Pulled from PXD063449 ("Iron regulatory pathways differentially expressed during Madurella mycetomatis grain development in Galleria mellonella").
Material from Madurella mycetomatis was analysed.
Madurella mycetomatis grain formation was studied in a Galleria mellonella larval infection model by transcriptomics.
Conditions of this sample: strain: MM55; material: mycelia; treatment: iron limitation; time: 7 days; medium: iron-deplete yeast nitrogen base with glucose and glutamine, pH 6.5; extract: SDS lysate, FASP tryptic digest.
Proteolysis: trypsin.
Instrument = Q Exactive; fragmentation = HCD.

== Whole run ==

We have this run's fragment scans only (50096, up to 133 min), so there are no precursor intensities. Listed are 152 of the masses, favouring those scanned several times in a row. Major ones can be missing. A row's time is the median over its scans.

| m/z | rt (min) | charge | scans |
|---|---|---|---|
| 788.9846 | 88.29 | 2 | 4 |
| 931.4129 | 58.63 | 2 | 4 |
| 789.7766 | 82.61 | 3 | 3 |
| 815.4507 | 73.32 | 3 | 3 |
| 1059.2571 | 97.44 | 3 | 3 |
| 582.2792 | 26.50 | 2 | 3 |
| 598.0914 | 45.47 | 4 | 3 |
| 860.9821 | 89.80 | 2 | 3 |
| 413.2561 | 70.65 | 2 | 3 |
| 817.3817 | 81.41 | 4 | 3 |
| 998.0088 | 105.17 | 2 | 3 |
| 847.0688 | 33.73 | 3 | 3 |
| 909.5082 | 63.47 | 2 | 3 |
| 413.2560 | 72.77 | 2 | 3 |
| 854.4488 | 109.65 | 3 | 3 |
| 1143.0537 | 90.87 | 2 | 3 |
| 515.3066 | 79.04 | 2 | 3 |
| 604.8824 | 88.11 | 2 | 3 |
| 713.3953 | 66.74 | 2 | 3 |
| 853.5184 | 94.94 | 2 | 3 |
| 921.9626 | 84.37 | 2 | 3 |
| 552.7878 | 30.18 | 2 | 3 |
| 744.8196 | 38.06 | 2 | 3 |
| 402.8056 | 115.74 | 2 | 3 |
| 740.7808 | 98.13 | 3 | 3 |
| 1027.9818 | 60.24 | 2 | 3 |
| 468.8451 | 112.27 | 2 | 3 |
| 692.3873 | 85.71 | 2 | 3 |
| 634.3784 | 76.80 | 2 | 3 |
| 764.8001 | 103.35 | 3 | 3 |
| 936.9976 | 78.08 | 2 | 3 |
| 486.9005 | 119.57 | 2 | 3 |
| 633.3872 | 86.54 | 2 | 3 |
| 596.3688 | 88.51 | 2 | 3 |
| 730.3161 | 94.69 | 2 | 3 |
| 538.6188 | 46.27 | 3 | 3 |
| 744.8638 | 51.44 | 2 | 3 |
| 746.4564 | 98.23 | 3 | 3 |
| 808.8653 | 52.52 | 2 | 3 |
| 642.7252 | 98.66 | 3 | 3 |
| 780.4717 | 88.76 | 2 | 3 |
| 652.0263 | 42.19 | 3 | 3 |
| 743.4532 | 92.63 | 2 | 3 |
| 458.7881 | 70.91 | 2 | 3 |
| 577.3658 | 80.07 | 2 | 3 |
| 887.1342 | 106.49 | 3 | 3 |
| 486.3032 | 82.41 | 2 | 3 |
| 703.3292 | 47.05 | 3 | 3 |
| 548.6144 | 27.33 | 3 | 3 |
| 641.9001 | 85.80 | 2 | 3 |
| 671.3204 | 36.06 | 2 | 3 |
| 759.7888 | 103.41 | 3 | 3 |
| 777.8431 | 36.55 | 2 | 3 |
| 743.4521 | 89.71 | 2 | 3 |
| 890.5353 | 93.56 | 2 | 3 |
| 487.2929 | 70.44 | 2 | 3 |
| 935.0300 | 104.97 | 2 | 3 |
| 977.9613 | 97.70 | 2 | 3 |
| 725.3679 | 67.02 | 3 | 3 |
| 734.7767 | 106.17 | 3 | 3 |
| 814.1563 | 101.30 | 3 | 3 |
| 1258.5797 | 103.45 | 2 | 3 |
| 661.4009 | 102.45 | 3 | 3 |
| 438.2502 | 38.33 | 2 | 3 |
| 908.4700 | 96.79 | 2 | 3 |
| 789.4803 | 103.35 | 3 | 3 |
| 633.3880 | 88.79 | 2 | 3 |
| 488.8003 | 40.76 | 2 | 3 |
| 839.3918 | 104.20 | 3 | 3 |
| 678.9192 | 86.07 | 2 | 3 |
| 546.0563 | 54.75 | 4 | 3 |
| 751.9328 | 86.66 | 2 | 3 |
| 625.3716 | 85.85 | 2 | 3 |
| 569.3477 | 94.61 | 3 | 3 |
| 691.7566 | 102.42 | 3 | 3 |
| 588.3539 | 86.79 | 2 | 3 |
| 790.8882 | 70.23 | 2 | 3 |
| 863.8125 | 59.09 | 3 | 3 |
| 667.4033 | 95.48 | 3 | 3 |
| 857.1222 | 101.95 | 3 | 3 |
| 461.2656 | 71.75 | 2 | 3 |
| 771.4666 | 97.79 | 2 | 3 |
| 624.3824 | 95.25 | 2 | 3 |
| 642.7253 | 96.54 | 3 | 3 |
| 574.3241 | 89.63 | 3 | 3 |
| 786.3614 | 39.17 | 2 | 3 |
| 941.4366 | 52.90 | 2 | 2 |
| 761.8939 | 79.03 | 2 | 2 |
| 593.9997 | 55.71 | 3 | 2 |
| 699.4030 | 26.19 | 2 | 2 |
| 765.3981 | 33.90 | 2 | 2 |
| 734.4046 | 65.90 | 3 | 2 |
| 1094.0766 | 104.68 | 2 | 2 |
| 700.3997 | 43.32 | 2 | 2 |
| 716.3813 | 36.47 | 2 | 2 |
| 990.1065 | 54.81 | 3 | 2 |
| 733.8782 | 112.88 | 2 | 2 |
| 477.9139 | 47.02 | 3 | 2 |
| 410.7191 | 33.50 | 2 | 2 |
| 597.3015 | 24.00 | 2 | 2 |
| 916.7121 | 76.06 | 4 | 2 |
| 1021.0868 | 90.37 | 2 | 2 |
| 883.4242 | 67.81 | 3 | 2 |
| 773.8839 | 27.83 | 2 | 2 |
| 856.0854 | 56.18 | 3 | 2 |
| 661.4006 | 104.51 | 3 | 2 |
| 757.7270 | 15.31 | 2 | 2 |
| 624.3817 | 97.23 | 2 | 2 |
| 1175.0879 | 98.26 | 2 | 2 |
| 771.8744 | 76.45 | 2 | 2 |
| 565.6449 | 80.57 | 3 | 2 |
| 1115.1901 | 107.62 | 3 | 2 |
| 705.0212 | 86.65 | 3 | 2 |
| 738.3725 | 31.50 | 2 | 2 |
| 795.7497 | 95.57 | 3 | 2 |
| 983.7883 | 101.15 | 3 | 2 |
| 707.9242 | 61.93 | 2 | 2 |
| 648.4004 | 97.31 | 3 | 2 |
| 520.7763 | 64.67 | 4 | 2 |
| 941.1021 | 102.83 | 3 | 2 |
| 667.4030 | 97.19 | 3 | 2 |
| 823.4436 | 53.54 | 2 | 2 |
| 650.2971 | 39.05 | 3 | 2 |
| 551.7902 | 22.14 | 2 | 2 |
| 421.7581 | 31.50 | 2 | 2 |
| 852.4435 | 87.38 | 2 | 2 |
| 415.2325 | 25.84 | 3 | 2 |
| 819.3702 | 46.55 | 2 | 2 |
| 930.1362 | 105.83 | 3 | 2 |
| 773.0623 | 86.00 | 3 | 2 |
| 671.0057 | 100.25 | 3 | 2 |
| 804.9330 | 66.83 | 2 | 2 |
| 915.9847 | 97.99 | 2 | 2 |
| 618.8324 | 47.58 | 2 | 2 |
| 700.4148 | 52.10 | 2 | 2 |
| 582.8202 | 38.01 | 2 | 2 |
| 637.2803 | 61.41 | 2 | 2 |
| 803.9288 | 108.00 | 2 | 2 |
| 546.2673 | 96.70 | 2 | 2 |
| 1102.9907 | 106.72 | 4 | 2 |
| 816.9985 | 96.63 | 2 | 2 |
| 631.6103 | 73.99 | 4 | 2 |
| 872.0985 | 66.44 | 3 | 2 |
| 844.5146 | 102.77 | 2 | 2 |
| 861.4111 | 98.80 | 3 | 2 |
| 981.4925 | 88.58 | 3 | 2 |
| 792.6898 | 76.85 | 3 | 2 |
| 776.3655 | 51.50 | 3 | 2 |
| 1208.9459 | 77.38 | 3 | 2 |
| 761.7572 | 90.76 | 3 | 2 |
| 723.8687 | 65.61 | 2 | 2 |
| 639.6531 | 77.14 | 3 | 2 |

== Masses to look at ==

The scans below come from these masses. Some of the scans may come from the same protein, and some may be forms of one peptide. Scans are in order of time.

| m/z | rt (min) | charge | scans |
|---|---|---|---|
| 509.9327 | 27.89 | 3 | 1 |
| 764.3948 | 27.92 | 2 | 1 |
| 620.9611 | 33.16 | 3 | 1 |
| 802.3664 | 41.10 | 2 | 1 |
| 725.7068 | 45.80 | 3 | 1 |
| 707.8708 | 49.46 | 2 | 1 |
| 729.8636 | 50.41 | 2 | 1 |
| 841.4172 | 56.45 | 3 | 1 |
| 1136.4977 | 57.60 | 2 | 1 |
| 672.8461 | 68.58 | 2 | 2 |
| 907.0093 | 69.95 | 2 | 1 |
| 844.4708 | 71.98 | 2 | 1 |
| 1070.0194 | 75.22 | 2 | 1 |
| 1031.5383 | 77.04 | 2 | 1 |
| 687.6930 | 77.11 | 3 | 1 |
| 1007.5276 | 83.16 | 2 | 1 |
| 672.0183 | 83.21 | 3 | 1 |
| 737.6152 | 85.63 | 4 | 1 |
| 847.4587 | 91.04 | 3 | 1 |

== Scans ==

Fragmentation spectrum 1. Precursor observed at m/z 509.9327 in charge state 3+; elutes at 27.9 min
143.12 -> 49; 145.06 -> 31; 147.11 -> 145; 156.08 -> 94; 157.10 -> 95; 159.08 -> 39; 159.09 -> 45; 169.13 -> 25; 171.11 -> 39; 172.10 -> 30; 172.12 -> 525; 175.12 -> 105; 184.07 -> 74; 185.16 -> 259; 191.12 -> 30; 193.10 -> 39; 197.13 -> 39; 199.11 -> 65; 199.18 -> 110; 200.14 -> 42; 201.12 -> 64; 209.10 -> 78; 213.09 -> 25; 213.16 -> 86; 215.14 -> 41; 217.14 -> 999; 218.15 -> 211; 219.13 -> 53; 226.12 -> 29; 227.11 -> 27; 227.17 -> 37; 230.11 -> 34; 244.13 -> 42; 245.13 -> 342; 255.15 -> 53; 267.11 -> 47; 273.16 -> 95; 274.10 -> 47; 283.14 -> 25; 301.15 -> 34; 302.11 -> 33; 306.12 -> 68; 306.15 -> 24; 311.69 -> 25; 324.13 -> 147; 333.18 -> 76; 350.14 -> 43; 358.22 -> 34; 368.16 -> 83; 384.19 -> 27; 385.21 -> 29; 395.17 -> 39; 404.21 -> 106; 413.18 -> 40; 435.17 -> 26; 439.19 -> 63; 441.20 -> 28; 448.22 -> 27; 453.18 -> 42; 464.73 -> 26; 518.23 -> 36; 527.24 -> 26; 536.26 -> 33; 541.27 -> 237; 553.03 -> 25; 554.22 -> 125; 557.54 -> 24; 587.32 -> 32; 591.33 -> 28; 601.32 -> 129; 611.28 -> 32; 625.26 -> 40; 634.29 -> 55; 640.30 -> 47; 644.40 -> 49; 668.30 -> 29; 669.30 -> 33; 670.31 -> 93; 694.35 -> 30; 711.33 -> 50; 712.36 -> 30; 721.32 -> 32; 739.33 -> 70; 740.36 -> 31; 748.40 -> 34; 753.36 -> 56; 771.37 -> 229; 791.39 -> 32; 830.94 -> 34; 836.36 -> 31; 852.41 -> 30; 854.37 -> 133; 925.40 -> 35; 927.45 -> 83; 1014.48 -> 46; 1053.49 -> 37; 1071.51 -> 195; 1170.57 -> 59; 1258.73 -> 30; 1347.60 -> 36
Peak identities:
ion	m/z
y1	147.11
y2	218.15
y3	333.18
y4	404.21
y5	541.27
y6	670.31
y7	771.37
y9	927.45
y10	1014.48
y11	1071.51
y11^2+	536.26
y12	1170.57
b2	245.13
b3	358.22
y2-18	200.14
y2-17	201.12
y7-18	753.36
y8-18	852.41
y11-18	1053.49
a2	217.14
internal-GS	145.06
internal-VG	157.10
internal-IV-28	185.16
internal-II-28	199.18
internal-HA	209.10
internal-IV	213.16
internal-VGS-18	226.12
internal-II	227.17
internal-VGS	244.13
internal-EH	267.11
internal-VGSG	301.15
internal-HAD	324.13
internal-TEH-18	350.14
internal-TEH	368.16
internal-HADA	395.17
internal-TEHA	439.19
internal-EHAD	453.18
Peptide: MIIVGSGVTEHADAK (confident, 99%)
Source protein: NADH-ubiquinone oxidoreductase 78 kDa subunit, mitochondrial (MMYC01_201397, A0A175WCI6)

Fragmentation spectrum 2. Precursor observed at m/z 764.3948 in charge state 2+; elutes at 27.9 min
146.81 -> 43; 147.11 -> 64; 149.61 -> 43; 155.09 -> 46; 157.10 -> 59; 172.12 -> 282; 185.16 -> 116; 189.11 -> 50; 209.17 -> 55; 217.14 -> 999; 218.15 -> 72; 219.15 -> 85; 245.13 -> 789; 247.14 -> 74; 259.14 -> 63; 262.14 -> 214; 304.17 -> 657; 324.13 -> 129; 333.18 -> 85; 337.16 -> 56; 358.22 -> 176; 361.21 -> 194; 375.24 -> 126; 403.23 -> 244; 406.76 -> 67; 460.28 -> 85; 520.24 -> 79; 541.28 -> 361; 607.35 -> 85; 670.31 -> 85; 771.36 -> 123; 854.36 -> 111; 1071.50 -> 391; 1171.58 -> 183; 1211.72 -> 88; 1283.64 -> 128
Same neutral mass as scan 1, in a different charge state and at about the same time. Shared peaks include scan 1's b3, y1, y2, y3, y5, y6, y7 and y11.
Peak identities:
ion	m/z
y1	147.11
y2	218.15
y3	333.18
y5	541.28
y6	670.31
y7	771.36
y11	1071.50
y13	1283.64
b2	245.13
b3	358.22
a2	217.14
internal-VG	157.10
internal-HAD	324.13
Peptide: MIIVGSGVTEHADAK (confident, 99%)
Source protein: NADH-ubiquinone oxidoreductase 78 kDa subunit, mitochondrial (MMYC01_201397, A0A175WCI6)

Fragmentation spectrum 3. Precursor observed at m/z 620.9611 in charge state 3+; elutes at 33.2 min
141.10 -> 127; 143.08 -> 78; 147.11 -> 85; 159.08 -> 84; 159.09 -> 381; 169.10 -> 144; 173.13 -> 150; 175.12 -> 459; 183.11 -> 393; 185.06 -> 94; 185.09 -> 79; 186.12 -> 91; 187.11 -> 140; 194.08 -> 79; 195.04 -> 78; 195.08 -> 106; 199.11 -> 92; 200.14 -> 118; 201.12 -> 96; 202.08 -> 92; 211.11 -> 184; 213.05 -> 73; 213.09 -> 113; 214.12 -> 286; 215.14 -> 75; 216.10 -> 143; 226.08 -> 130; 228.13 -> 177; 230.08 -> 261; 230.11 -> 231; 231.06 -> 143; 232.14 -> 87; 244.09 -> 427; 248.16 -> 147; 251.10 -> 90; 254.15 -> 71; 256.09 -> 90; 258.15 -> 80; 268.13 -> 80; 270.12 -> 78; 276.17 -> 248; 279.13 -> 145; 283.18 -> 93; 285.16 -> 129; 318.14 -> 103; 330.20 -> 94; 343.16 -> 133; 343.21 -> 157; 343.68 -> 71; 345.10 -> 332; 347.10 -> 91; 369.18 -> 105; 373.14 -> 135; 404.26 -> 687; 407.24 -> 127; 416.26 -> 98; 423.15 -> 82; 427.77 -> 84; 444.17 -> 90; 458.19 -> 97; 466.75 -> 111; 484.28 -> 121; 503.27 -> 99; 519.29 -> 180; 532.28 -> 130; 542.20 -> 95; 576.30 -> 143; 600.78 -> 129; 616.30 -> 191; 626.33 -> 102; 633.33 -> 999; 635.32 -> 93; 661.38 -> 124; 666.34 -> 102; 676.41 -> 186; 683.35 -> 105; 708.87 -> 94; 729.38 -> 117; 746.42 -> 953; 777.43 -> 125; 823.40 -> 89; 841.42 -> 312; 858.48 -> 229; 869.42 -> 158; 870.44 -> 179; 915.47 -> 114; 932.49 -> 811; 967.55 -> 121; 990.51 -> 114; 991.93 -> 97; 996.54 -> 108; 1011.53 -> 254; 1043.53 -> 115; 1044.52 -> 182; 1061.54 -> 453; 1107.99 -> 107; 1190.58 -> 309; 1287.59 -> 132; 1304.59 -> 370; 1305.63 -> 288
Peak identities:
ion	m/z
y1	175.12
y2	276.17
y3	404.26
y4	519.29
y5	633.33
y6	746.42
y7	932.49
y7^2+	466.75
y8	1061.54
y9	1190.58
b2	228.13
b3	343.16
b4	458.19
y5-17	616.30
y7-17	915.47
y8-18	1043.53
y10-17	1287.59
b2-17	211.11
a2	200.14
internal-VN-28	186.12
internal-ND-28	202.08
internal-VN	214.12
internal-NE-28	216.10
internal-NE-18	226.08
internal-ND	230.08
internal-DD	231.06
internal-NE	244.09
internal-NDD	345.10
internal-NEE	373.14
internal-NDDV	444.17
immonium W	159.09
Peptide: LNDDVNEEWINDKTR (confident, 99%)
Source protein: NADH-ubiquinone oxidoreductase 78 kDa subunit, mitochondrial (MMYC01_201397, A0A175WCI6)

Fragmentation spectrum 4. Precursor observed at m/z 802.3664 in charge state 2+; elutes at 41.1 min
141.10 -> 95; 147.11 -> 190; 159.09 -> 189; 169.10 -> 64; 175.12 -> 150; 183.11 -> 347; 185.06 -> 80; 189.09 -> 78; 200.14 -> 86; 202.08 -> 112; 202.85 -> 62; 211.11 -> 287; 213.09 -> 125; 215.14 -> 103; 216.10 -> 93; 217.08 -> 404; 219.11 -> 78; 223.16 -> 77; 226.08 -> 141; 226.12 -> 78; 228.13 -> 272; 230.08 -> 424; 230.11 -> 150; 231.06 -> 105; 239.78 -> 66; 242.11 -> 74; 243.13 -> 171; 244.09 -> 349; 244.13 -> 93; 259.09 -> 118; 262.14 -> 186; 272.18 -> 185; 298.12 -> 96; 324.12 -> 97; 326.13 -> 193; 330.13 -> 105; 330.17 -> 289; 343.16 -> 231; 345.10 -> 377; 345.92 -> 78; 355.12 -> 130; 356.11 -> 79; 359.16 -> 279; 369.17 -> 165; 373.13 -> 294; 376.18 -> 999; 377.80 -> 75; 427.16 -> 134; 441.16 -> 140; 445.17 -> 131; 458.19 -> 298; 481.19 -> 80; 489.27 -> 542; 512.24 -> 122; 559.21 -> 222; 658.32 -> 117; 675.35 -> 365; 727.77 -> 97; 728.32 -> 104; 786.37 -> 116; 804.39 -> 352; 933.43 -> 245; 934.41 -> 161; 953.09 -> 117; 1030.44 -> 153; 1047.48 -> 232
Compared with scan 3, this peptide measures about 257.14 Da lighter. Recurring here: that scan's b2, b3 and b4. Shifted by that mass: scan 3's y3 to 147.11 (y1 here), y4 to 262.14 (y2 here), y5 to 376.18 (y3 here), y6 to 489.27 (y4 here), y7 to 675.35 (y5 here).
Peak identities:
ion	m/z
y1	147.11
y2	262.14
y3	376.18
y4	489.27
y5	675.35
y6	804.39
y7	933.43
y8	1047.48
b2	228.13
b3	343.16
b4	458.19
y2-18	244.13
y3-17	359.16
y5-17	658.32
y8-17	1030.44
b2-17	211.11
b3-17	326.13
b4-17	441.16
a2	200.14
internal-ND-28	202.08
internal-NE-28	216.10
internal-NE-18	226.08
internal-ND	230.08
internal-DD	231.06
internal-NE	244.09
internal-EE	259.09
internal-DDV	330.13
internal-NDD	345.10
internal-NEE-18	355.12
internal-NEE	373.13
internal-EEW	445.17
internal-NEEW	559.21
immonium W	159.09
Peptide: LNDDVNEEWINDK (confident, 99%)
Source protein: NADH-ubiquinone oxidoreductase 78 kDa subunit, mitochondrial (MMYC01_201397, A0A175WCI6)

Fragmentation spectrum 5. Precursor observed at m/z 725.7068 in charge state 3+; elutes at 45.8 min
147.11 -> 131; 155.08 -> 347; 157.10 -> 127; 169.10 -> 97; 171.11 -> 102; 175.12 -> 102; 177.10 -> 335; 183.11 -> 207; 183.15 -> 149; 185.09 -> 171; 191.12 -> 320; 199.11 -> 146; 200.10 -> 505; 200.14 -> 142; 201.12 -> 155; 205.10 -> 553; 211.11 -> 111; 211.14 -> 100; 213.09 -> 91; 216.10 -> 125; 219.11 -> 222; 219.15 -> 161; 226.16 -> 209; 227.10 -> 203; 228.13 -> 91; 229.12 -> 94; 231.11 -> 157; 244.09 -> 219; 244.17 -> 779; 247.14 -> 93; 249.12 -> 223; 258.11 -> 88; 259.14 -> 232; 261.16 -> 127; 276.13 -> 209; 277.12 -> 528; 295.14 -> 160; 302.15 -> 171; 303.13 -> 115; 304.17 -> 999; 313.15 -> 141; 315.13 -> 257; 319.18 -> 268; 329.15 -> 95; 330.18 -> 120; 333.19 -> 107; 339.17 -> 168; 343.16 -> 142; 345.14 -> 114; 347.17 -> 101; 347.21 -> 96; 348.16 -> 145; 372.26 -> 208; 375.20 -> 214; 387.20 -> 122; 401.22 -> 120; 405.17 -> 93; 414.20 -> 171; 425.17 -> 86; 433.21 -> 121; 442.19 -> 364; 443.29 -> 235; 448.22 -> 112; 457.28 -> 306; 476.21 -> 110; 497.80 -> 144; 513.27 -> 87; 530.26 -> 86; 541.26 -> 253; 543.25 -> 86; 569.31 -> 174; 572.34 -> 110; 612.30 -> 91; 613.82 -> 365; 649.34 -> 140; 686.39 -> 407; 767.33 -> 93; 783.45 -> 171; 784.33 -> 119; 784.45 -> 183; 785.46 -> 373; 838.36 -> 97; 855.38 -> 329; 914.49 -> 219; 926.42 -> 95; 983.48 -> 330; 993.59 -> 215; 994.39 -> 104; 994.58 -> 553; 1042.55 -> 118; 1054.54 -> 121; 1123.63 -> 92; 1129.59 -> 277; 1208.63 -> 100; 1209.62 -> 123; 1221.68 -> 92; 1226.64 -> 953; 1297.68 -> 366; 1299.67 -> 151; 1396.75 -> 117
Peak identities:
ion	m/z
y1	147.11
y2	244.17
y3	372.26
y4	443.29
y5	572.34
y6	686.39
y7	785.46
y8	914.49
y9	1042.55
y10	1129.59
y11	1226.64
y11^2+	613.82
y12	1297.68
y12^2+	649.34
y13	1396.75
b3	200.10
b4	347.17
b5	476.21
y2-18	226.16
y9-17^2+	513.27
y11-18	1208.63
y11-17	1209.62
a4	319.18
a5	448.22
internal-GAF	276.13
internal-PSQ-18	295.14
internal-VGF	304.17
internal-PSQ	313.15
internal-NEA	315.13
internal-EVN	343.16
internal-SQE	345.14
internal-AFE	348.16
internal-GFVA	375.20
internal-VNEA	414.20
internal-FEVG	433.21
internal-PSQE	442.19
internal-PSQEV	541.26
Peptide: AGAFEVGFVAPSQEVNEAKPK (confident, 99%)
Source protein: NADH-ubiquinone oxidoreductase 78 kDa subunit, mitochondrial (MMYC01_201397, A0A175WCI6)

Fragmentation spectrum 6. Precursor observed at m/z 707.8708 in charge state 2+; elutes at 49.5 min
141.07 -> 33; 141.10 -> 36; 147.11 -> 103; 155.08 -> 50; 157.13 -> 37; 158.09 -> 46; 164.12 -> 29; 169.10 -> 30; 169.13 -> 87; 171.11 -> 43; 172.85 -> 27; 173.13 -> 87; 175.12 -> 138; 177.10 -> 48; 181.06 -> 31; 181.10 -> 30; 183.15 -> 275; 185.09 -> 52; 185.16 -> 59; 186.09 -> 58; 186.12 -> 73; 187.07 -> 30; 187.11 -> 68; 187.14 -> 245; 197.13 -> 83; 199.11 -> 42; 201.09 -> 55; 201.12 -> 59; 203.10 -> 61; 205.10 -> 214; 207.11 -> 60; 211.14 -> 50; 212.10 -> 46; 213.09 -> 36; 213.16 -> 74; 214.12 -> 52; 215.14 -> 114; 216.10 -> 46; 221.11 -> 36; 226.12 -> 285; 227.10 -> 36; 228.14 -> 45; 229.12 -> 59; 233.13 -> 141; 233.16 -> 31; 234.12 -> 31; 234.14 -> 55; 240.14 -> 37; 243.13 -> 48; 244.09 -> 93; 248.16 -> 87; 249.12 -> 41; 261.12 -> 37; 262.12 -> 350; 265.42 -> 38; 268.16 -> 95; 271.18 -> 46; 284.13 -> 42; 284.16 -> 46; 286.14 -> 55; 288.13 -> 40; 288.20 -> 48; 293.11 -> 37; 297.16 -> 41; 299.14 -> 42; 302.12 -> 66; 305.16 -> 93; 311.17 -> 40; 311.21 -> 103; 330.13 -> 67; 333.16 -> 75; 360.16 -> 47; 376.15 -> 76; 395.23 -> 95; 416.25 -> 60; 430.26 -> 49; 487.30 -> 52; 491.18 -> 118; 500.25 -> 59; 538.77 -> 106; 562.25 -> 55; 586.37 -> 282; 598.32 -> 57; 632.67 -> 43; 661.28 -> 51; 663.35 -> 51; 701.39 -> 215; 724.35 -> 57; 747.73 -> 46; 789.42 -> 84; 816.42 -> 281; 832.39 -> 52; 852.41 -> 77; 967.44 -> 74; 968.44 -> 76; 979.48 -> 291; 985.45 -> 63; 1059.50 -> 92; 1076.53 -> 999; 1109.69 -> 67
Peak identities:
ion	m/z
y1	175.12
y2	288.20
y4	487.30
y5	586.37
y6	701.39
y7	816.42
y8	979.48
y9	1076.53
y9^2+	538.77
b3	226.12
y1-17	158.09
y2-17	271.18
y9-17	1059.50
internal-DVA	286.14
internal-DDV	330.13
internal-PYD	376.15
internal-PYDD	491.18
internal-PYDDVA	661.28
Peptide: GAPLPYDDVAQLR (confident, 99%)
Source protein: NADH-ubiquinone oxidoreductase 78 kDa subunit, mitochondrial (MMYC01_201397, A0A175WCI6)

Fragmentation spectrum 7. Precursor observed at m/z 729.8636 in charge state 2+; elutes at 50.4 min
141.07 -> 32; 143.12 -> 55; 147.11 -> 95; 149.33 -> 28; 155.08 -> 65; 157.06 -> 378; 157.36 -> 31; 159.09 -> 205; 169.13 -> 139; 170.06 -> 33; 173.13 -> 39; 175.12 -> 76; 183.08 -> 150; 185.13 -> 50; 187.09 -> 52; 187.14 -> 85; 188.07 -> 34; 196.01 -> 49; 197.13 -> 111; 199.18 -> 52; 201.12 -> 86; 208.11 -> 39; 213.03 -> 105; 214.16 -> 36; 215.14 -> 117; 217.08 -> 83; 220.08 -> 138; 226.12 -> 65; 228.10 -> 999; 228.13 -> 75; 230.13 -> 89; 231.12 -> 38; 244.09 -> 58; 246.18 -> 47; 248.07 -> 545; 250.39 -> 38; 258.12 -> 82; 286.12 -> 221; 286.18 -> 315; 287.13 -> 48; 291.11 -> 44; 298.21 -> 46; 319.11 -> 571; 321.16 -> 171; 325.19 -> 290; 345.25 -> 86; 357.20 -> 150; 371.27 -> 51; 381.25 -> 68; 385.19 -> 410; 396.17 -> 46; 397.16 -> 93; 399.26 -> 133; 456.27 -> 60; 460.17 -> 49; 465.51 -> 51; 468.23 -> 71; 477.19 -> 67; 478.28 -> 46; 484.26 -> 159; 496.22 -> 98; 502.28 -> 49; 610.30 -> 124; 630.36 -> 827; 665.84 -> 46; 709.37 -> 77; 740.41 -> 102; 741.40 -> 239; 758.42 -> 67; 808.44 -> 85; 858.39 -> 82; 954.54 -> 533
Peak identities:
ion	m/z
y1	147.11
y2	246.18
y3	345.25
y6	630.36
y7	758.42
y9	954.54
b2	248.07
b3	319.11
y7-17	741.40
a2	220.08
a3	291.11
internal-PGM	286.12
internal-PVQ	325.19
internal-PGMV	385.19
internal-PGMVV	484.26
internal-PVQPGM	610.30
immonium W	159.09
Peptide: SC(cam)AWPVQPGMVVK (confident, 99%)
Source protein: NADH-ubiquinone oxidoreductase 78 kDa subunit, mitochondrial (MMYC01_201397, A0A175WCI6)

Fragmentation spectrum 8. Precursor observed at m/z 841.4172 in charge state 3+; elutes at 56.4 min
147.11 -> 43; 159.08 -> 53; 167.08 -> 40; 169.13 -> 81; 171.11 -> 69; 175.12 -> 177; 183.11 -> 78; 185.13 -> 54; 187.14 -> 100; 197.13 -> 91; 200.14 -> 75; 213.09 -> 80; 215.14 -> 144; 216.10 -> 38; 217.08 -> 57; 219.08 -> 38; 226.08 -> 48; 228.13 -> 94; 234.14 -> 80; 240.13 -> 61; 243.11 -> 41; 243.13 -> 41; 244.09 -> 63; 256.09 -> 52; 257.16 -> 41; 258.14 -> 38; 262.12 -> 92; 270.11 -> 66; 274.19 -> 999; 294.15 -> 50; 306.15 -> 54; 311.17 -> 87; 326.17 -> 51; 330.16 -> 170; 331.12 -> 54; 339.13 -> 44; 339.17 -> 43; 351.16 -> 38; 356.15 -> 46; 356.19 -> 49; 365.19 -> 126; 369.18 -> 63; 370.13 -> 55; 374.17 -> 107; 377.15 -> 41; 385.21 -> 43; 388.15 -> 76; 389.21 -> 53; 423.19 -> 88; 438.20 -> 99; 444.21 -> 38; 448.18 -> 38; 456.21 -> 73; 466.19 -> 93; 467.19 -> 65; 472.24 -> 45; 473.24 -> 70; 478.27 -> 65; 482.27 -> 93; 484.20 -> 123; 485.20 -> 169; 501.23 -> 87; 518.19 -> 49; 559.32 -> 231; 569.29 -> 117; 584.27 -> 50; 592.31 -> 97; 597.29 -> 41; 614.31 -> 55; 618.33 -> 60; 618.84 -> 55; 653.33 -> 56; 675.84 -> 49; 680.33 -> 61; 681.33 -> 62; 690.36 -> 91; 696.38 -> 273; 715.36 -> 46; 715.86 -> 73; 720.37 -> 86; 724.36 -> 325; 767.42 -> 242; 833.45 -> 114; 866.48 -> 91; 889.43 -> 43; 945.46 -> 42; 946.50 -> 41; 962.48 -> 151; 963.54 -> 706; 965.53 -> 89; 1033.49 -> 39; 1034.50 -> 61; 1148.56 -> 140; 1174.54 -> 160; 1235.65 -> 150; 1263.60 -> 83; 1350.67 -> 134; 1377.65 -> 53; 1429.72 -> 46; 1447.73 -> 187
Peak identities:
ion	m/z
y1	175.12
y2	274.19
y3	389.21
y5	559.32
y6	696.38
y7	767.42
y8	866.48
y9	963.54
y9^2+	482.27
y12	1235.65
y12^2+	618.33
y13	1350.67
y13^2+	675.84
y14	1447.73
y14^2+	724.36
b2	171.11
b3	258.14
b5	501.23
b6	614.31
b7	715.36
y2-17	257.16
y9-17	946.50
y14-18	1429.72
y14-17^2+	715.86
y18-18^2+	945.46
b3-18	240.13
b4-18	369.18
b5-17	484.20
b6-17	597.29
internal-PV-28	169.13
internal-LT-28	187.14
internal-PV	197.13
internal-NL-28	200.14
internal-PN(deam)	213.09
internal-LT	215.14
internal-SQ	216.10
internal-SE	217.08
internal-EN-18	226.08
internal-NL	228.13
internal-EN	244.09
internal-PN(deam)G	270.11
internal-TLD	330.16
internal-SEN	331.12
internal-GIDV	385.21
internal-GSEN	388.15
internal-PN(deam)GSQ	485.20
Peptide: LGSENLTLDMPN(deam)GSQPVAHGIDVR at M+1 (probable, 90%)
Source protein: NADH-ubiquinone oxidoreductase 78 kDa subunit, mitochondrial (MMYC01_201397, A0A175WCI6)

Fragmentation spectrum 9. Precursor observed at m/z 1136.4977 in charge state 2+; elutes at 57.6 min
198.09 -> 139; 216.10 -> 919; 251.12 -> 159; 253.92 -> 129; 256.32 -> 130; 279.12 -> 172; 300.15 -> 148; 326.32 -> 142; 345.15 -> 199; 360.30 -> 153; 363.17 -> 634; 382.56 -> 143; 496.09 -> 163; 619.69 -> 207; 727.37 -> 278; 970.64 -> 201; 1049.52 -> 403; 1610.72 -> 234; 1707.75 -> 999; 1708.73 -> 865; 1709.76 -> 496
Peak identities:
ion	m/z
y10	1049.52
y15	1610.72
y16	1707.75
b2	216.10
b3	363.17
b2-18	198.09
b3-18	345.15
internal-FM-28	251.12
internal-FM	279.12
Peptide: TNFMAPGMEEDRPMGQVAYGA (probable, 90%)
Source protein: NADH-ubiquinone oxidoreductase 78 kDa subunit, mitochondrial (MMYC01_201397, A0A175WCI6)

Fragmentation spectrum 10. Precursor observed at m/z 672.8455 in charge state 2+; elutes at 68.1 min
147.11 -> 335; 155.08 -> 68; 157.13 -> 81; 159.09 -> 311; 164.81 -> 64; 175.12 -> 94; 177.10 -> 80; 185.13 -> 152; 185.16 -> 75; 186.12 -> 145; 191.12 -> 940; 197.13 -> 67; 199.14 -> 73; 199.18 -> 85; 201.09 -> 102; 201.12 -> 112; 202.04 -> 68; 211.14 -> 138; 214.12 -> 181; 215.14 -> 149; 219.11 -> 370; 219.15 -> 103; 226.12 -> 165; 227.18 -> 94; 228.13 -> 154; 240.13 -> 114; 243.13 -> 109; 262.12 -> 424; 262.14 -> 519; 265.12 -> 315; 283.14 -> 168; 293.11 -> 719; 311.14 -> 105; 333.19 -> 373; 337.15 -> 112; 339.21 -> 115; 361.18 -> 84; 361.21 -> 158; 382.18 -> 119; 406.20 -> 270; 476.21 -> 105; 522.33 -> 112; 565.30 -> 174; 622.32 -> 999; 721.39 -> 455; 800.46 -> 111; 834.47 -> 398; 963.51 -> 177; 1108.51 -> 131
Peak identities:
ion	m/z
y1	147.11
y2	262.14
y3	361.21
y5	565.30
y6	622.32
y7	721.39
y8	834.47
y9	963.51
b2	219.11
b3	382.18
a2	191.12
internal-VGG	214.12
internal-EL-28	215.14
internal-EL	243.13
internal-GGF	262.12
internal-YE-28	265.12
internal-FY-28	283.14
internal-YE	293.11
internal-FY	311.14
internal-YEL	406.20
Peptide: AFYELVGGFVDK (confident, 99%)
Source protein: NADH-ubiquinone oxidoreductase 78 kDa subunit, mitochondrial (MMYC01_201397, A0A175WCI6)

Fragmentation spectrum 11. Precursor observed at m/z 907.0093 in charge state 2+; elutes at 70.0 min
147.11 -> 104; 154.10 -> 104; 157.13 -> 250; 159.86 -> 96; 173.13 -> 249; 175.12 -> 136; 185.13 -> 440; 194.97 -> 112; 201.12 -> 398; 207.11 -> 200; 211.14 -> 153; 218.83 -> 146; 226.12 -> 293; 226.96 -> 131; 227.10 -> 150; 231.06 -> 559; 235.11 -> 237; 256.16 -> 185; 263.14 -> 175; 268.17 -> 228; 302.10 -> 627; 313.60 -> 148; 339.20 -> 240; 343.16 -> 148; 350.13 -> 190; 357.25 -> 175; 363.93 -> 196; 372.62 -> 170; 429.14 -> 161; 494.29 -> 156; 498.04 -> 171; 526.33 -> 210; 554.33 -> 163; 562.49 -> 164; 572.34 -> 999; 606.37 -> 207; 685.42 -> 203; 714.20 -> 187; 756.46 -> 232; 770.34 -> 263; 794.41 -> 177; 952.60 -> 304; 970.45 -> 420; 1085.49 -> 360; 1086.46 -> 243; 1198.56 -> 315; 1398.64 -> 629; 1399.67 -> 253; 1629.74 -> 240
Peak identities:
ion	m/z
y1	147.11
y5	572.34
y6	685.42
y7	756.46
y9	952.60
b2	185.13
b3	256.16
y5-18	554.33
a2	157.13
internal-PVA	268.17
internal-LPQ	339.20
internal-AYD	350.13
Peptide: LAAYDVVEPVALPQLSK (probable, 90%)
Source protein: NADH-ubiquinone oxidoreductase 78 kDa subunit, mitochondrial (MMYC01_201397, A0A175WCI6)

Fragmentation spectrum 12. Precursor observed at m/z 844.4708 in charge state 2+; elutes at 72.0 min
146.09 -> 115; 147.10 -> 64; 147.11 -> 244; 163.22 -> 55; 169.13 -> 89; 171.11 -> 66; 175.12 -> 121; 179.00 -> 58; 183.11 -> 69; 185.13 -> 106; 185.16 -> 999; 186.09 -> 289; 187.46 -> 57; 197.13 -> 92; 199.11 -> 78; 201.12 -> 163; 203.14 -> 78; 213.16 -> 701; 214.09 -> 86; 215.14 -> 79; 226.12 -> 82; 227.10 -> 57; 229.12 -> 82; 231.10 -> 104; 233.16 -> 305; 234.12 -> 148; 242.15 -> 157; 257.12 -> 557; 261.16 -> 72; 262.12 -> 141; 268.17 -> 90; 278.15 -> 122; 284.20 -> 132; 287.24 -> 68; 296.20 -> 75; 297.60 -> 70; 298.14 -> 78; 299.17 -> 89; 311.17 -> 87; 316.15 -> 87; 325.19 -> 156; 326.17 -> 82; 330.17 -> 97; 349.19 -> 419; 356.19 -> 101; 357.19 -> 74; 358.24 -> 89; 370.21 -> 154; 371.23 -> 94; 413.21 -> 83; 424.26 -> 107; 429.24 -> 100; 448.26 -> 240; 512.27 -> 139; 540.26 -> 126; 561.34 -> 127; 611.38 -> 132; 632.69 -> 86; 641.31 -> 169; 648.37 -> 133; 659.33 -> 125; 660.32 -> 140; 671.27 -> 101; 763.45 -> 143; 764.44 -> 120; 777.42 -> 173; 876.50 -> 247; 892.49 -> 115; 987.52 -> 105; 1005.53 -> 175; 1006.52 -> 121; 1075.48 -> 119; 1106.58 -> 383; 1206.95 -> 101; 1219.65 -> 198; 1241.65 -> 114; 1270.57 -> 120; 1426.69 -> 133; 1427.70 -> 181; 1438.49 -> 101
Peak identities:
ion	m/z
y1	147.11
y2	278.15
y3	349.19
y4	448.26
y5	561.34
y6	648.37
y7	777.42
y9	1005.53
y10	1106.58
y11	1219.65
b2	213.16
b3	284.20
y9-18	987.52
a2	185.16
internal-IAG	242.15
internal-AGQ	257.12
internal-GQL	299.17
internal-TEV	330.17
internal-IAGQ	370.21
Peptide: VIAGQLTEVESLVAMK (confident, 99%)
Source protein: NADH-ubiquinone oxidoreductase 78 kDa subunit, mitochondrial (MMYC01_201397, A0A175WCI6)

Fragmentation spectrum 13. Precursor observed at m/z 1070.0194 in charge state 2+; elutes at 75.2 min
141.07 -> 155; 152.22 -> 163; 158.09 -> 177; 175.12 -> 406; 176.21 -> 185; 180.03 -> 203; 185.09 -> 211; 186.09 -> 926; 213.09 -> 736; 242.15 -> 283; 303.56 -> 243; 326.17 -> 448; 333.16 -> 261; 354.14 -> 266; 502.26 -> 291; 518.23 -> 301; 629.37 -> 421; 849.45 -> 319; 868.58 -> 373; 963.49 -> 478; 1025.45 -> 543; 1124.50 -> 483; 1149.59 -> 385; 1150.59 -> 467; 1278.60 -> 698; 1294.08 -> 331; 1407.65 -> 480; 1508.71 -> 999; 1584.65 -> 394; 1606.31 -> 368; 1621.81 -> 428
Peak identities:
ion	m/z
y1	175.12
y5	629.37
y7	849.45
y8	963.49
y9	1149.59
y10	1278.60
y11	1407.65
y12	1508.71
y13	1621.81
b2	186.09
b5	518.23
b4-17	354.14
a2	158.09
internal-LQ	242.15
internal-ANF	333.16
y9 isotope	1150.59
Peptide: NAANFLTEEWNGYNVLQR (confident, 99%)
Source protein: NADH-ubiquinone oxidoreductase 78 kDa subunit, mitochondrial (MMYC01_201397, A0A175WCI6)

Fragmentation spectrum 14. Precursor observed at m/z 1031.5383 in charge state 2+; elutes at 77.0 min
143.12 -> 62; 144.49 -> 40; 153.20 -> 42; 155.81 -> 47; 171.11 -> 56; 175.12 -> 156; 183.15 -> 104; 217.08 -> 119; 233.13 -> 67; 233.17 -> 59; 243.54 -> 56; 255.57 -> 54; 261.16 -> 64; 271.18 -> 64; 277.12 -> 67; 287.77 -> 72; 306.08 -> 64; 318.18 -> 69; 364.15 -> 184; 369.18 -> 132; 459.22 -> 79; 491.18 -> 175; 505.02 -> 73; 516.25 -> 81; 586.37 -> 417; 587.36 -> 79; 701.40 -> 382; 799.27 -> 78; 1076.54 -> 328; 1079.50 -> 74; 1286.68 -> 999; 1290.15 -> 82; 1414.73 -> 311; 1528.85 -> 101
Peak identities:
ion	m/z
y1	175.12
y5	586.37
y6	701.40
y9	1076.54
y11	1286.68
y13	1414.73
b2	171.11
y2-17	271.18
b4-18	369.18
b5-18	516.25
a2	143.12
internal-SE	217.08
internal-FL-28	233.17
internal-FL	261.16
internal-EF	277.12
internal-FLG	318.18
internal-SEF	364.15
internal-PYDD	491.18
Peptide: AVSEFLGAPLPYDDVAQLR at M+1 (probable, 90%)
Source protein: NADH-ubiquinone oxidoreductase 78 kDa subunit, mitochondrial (MMYC01_201397, A0A175WCI6)

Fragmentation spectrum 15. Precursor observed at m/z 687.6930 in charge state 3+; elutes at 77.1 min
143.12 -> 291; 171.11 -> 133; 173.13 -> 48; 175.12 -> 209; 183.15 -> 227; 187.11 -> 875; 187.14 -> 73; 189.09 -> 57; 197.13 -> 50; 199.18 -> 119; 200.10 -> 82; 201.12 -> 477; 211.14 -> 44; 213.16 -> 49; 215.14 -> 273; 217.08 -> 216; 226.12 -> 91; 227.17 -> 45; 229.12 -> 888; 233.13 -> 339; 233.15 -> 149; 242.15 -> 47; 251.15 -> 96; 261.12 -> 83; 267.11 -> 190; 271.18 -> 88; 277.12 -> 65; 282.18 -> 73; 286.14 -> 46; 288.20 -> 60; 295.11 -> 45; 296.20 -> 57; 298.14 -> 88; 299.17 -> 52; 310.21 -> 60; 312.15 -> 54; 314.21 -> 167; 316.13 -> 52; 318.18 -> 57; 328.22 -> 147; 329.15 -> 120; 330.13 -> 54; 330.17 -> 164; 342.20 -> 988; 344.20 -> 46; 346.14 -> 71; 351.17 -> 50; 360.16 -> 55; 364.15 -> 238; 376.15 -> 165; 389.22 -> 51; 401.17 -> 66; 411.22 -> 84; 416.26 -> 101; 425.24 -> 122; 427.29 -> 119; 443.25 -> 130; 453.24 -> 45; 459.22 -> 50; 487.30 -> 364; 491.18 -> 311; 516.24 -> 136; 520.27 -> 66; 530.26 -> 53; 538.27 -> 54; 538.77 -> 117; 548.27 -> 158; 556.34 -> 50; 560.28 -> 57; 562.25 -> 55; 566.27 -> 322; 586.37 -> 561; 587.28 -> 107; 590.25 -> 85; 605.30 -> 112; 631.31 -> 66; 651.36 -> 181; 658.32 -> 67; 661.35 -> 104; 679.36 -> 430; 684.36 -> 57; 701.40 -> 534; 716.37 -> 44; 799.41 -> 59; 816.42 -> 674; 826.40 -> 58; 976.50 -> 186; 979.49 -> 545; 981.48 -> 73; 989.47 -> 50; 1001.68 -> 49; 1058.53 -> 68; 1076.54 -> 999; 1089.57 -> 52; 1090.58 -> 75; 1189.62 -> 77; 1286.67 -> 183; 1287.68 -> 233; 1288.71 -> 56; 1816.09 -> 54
Against scan 6, this peptide measures about 646.33 Da heavier. Recurring here: scan 6's y2, y4, y5, y6, y7, y8, y9 and y9^2+.
Peak identities:
ion	m/z
y1	175.12
y2	288.20
y3	416.26
y4	487.30
y5	586.37
y6	701.40
y7	816.42
y8	979.49
y9	1076.54
y9^2+	538.77
y10	1189.62
y11	1286.67
y12^2+	679.36
b2	171.11
y2-17	271.18
y6-17	684.36
y9-18	1058.53
y9-17^2+	530.26
b5-18	516.24
a2	143.12
internal-PL-28	183.15
internal-VS	187.11
internal-SE-28	189.09
internal-AQ	200.10
internal-PL	211.14
internal-SE	217.08
internal-GAP	226.12
internal-PY-28	233.13
internal-QL	242.15
internal-PY	261.12
internal-EF	277.12
internal-APL	282.18
internal-DVA	286.14
internal-VAQ	299.17
internal-FLG	318.18
internal-DDV	330.13
internal-SEF-18	346.14
internal-SEF	364.15
internal-PYD	376.15
internal-FLGA	389.22
internal-DDVA	401.17
internal-PYDD	491.18
internal-PYDDV	590.25
Peptide: AVSEFLGAPLPYDDVAQLR (confident, 99%)
Source protein: NADH-ubiquinone oxidoreductase 78 kDa subunit, mitochondrial (MMYC01_201397, A0A175WCI6)

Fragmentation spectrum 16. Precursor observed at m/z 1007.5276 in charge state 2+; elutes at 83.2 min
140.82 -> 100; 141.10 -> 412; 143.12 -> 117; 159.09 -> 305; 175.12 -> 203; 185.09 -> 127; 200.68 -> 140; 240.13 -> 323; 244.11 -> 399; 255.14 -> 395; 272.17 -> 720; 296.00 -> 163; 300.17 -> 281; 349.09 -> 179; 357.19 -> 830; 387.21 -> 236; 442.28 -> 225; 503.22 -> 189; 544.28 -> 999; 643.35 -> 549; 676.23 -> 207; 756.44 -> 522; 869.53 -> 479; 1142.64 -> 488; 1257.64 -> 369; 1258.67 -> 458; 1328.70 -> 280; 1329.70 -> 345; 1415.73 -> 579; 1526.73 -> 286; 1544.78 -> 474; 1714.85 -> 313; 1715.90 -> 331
Peak identities:
ion	m/z
y1	175.12
y2	272.17
y5	544.28
y6	643.35
y7	756.44
y8	869.53
y10	1142.64
y12	1328.70
y13	1415.73
y14	1544.78
b2	300.17
b3	357.19
y2-17	255.14
internal-WG	244.11
internal-C(cam)IL	387.21
immonium W	159.09
y12 isotope	1329.70
Peptide: IWGIESADC(cam)ILLVGTNPR (confident, 99%)
Source protein: NADH-ubiquinone oxidoreductase 78 kDa subunit, mitochondrial (MMYC01_201397, A0A175WCI6)

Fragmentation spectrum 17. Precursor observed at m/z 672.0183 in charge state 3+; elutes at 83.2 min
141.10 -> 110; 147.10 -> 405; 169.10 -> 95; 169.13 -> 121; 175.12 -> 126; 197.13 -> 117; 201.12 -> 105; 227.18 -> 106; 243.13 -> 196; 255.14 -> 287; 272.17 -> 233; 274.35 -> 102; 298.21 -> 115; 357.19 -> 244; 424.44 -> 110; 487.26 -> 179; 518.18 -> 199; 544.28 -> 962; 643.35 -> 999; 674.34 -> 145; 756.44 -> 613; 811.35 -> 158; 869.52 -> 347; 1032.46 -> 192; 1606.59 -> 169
Same neutral mass as scan 16, at another charge and at about the same time. Shared peaks include scan 16's b3, y1, y2, y5, y6, y7 and y8.
Peak identities:
ion	m/z
y1	175.12
y2	272.17
y4	487.26
y5	544.28
y6	643.35
y7	756.44
y8	869.52
b3	357.19
b9	1032.46
y2-17	255.14
internal-IL	227.18
internal-IE	243.13
Peptide: IWGIESADC(cam)ILLVGTNPR (confident, 99%)
Source protein: NADH-ubiquinone oxidoreductase 78 kDa subunit, mitochondrial (MMYC01_201397, A0A175WCI6)

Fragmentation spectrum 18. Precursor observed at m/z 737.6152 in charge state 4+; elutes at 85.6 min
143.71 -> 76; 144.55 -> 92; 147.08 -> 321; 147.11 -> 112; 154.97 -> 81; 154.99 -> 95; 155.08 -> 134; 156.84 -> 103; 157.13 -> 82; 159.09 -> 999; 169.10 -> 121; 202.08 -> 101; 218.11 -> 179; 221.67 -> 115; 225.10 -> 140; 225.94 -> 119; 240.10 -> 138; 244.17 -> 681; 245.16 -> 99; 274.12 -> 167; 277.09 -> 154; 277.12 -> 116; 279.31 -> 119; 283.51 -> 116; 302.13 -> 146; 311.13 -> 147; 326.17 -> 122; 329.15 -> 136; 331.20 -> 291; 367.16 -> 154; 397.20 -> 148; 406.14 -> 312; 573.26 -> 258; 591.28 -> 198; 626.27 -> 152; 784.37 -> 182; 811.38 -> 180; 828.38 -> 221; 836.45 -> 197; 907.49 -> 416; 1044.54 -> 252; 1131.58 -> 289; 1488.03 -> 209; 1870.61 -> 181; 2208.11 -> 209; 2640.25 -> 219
Peak identities:
ion	m/z
y1	147.11
y2	244.17
y3	331.20
y7	836.45
y8	907.49
y9	1044.54
y10	1131.58
b5	591.28
b5-18	573.26
b8-18	828.38
internal-PA	169.10
internal-SH	225.10
internal-SW	274.12
internal-FE	277.12
internal-EQA-18	311.13
internal-EQA	329.15
immonium W	159.09
Peptide: EGKFEPASWEQALTEISHAYQTLSPK (probable, 90%)
Source protein: NADH-ubiquinone oxidoreductase 78 kDa subunit, mitochondrial (MMYC01_201397, A0A175WCI6)

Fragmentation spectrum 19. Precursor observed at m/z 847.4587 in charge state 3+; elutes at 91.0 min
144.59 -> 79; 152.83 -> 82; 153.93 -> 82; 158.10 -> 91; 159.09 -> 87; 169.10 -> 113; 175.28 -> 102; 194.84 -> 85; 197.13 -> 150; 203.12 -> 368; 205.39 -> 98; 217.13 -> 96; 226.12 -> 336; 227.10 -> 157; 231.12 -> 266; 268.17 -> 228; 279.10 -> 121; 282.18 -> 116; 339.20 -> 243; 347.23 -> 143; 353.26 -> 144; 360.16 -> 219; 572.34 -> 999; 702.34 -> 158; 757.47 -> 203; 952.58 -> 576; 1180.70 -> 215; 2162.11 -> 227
Peak identities:
ion	m/z
y3	347.23
y5	572.34
y9	952.58
y11	1180.70
b2	231.12
b3	360.16
a2	203.12
internal-PA	169.10
internal-PV	197.13
internal-PQ	226.12
internal-EP	227.10
internal-PVA	268.17
internal-YD	279.10
internal-PAL	282.18
internal-LPQ	339.20
Peptide: MVEISPALAAYDVVEPVALPQLSK (probable, 90%)
Source protein: NADH-ubiquinone oxidoreductase 78 kDa subunit, mitochondrial (MMYC01_201397, A0A175WCI6)

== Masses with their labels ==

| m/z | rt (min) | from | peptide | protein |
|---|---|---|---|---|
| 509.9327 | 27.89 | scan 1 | MIIVGSGVTEHADAK | NADH-ubiquinone oxidoreductase 78 kDa subunit, mitochondrial (A0A175WCI6) |
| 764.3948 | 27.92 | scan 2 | MIIVGSGVTEHADAK | NADH-ubiquinone oxidoreductase 78 kDa subunit, mitochondrial (A0A175WCI6) |
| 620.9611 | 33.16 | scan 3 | LNDDVNEEWINDKTR | NADH-ubiquinone oxidoreductase 78 kDa subunit, mitochondrial (A0A175WCI6) |
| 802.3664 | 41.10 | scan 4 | LNDDVNEEWINDK | NADH-ubiquinone oxidoreductase 78 kDa subunit, mitochondrial (A0A175WCI6) |
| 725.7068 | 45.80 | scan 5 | AGAFEVGFVAPSQEVNEAKPK | NADH-ubiquinone oxidoreductase 78 kDa subunit, mitochondrial (A0A175WCI6) |
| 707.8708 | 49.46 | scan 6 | GAPLPYDDVAQLR | NADH-ubiquinone oxidoreductase 78 kDa subunit, mitochondrial (A0A175WCI6) |
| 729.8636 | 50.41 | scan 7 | SC(cam)AWPVQPGMVVK | NADH-ubiquinone oxidoreductase 78 kDa subunit, mitochondrial (A0A175WCI6) |
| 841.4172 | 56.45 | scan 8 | LGSENLTLDMPN(deam)GSQPVAHGIDVR at M+1 | NADH-ubiquinone oxidoreductase 78 kDa subunit, mitochondrial (A0A175WCI6) |
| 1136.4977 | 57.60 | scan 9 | TNFMAPGMEEDRPMGQVAYGA | NADH-ubiquinone oxidoreductase 78 kDa subunit, mitochondrial (A0A175WCI6) |
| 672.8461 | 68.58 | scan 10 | AFYELVGGFVDK | NADH-ubiquinone oxidoreductase 78 kDa subunit, mitochondrial (A0A175WCI6) |
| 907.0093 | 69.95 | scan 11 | LAAYDVVEPVALPQLSK | NADH-ubiquinone oxidoreductase 78 kDa subunit, mitochondrial (A0A175WCI6) |
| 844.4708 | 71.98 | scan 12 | VIAGQLTEVESLVAMK | NADH-ubiquinone oxidoreductase 78 kDa subunit, mitochondrial (A0A175WCI6) |
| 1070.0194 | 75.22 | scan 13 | NAANFLTEEWNGYNVLQR | NADH-ubiquinone oxidoreductase 78 kDa subunit, mitochondrial (A0A175WCI6) |
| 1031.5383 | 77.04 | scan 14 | AVSEFLGAPLPYDDVAQLR at M+1 | NADH-ubiquinone oxidoreductase 78 kDa subunit, mitochondrial (A0A175WCI6) |
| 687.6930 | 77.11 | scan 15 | AVSEFLGAPLPYDDVAQLR | NADH-ubiquinone oxidoreductase 78 kDa subunit, mitochondrial (A0A175WCI6) |
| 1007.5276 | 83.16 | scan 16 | IWGIESADC(cam)ILLVGTNPR | NADH-ubiquinone oxidoreductase 78 kDa subunit, mitochondrial (A0A175WCI6) |
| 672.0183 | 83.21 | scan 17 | IWGIESADC(cam)ILLVGTNPR | NADH-ubiquinone oxidoreductase 78 kDa subunit, mitochondrial (A0A175WCI6) |
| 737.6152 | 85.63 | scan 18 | EGKFEPASWEQALTEISHAYQTLSPK | NADH-ubiquinone oxidoreductase 78 kDa subunit, mitochondrial (A0A175WCI6) |
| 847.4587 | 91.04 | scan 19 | MVEISPALAAYDVVEPVALPQLSK | NADH-ubiquinone oxidoreductase 78 kDa subunit, mitochondrial (A0A175WCI6) |

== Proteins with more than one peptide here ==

- Scans 1, 2, 3, 4, 5, 6, 7, 8, 9, 10, 11, 12, 13, 14, 15, 16, 17, 18 and 19: 16 peptides of NADH-ubiquinone oxidoreductase 78 kDa subunit, mitochondrial (MMYC01_201397, A0A175WCI6). These scans cover residues 94-106, 282-296, 315-340, 346-361, 367-390, 399-416, 479-523, 528-548, 628-646, 649-672 and 723-743 of its 743 residues.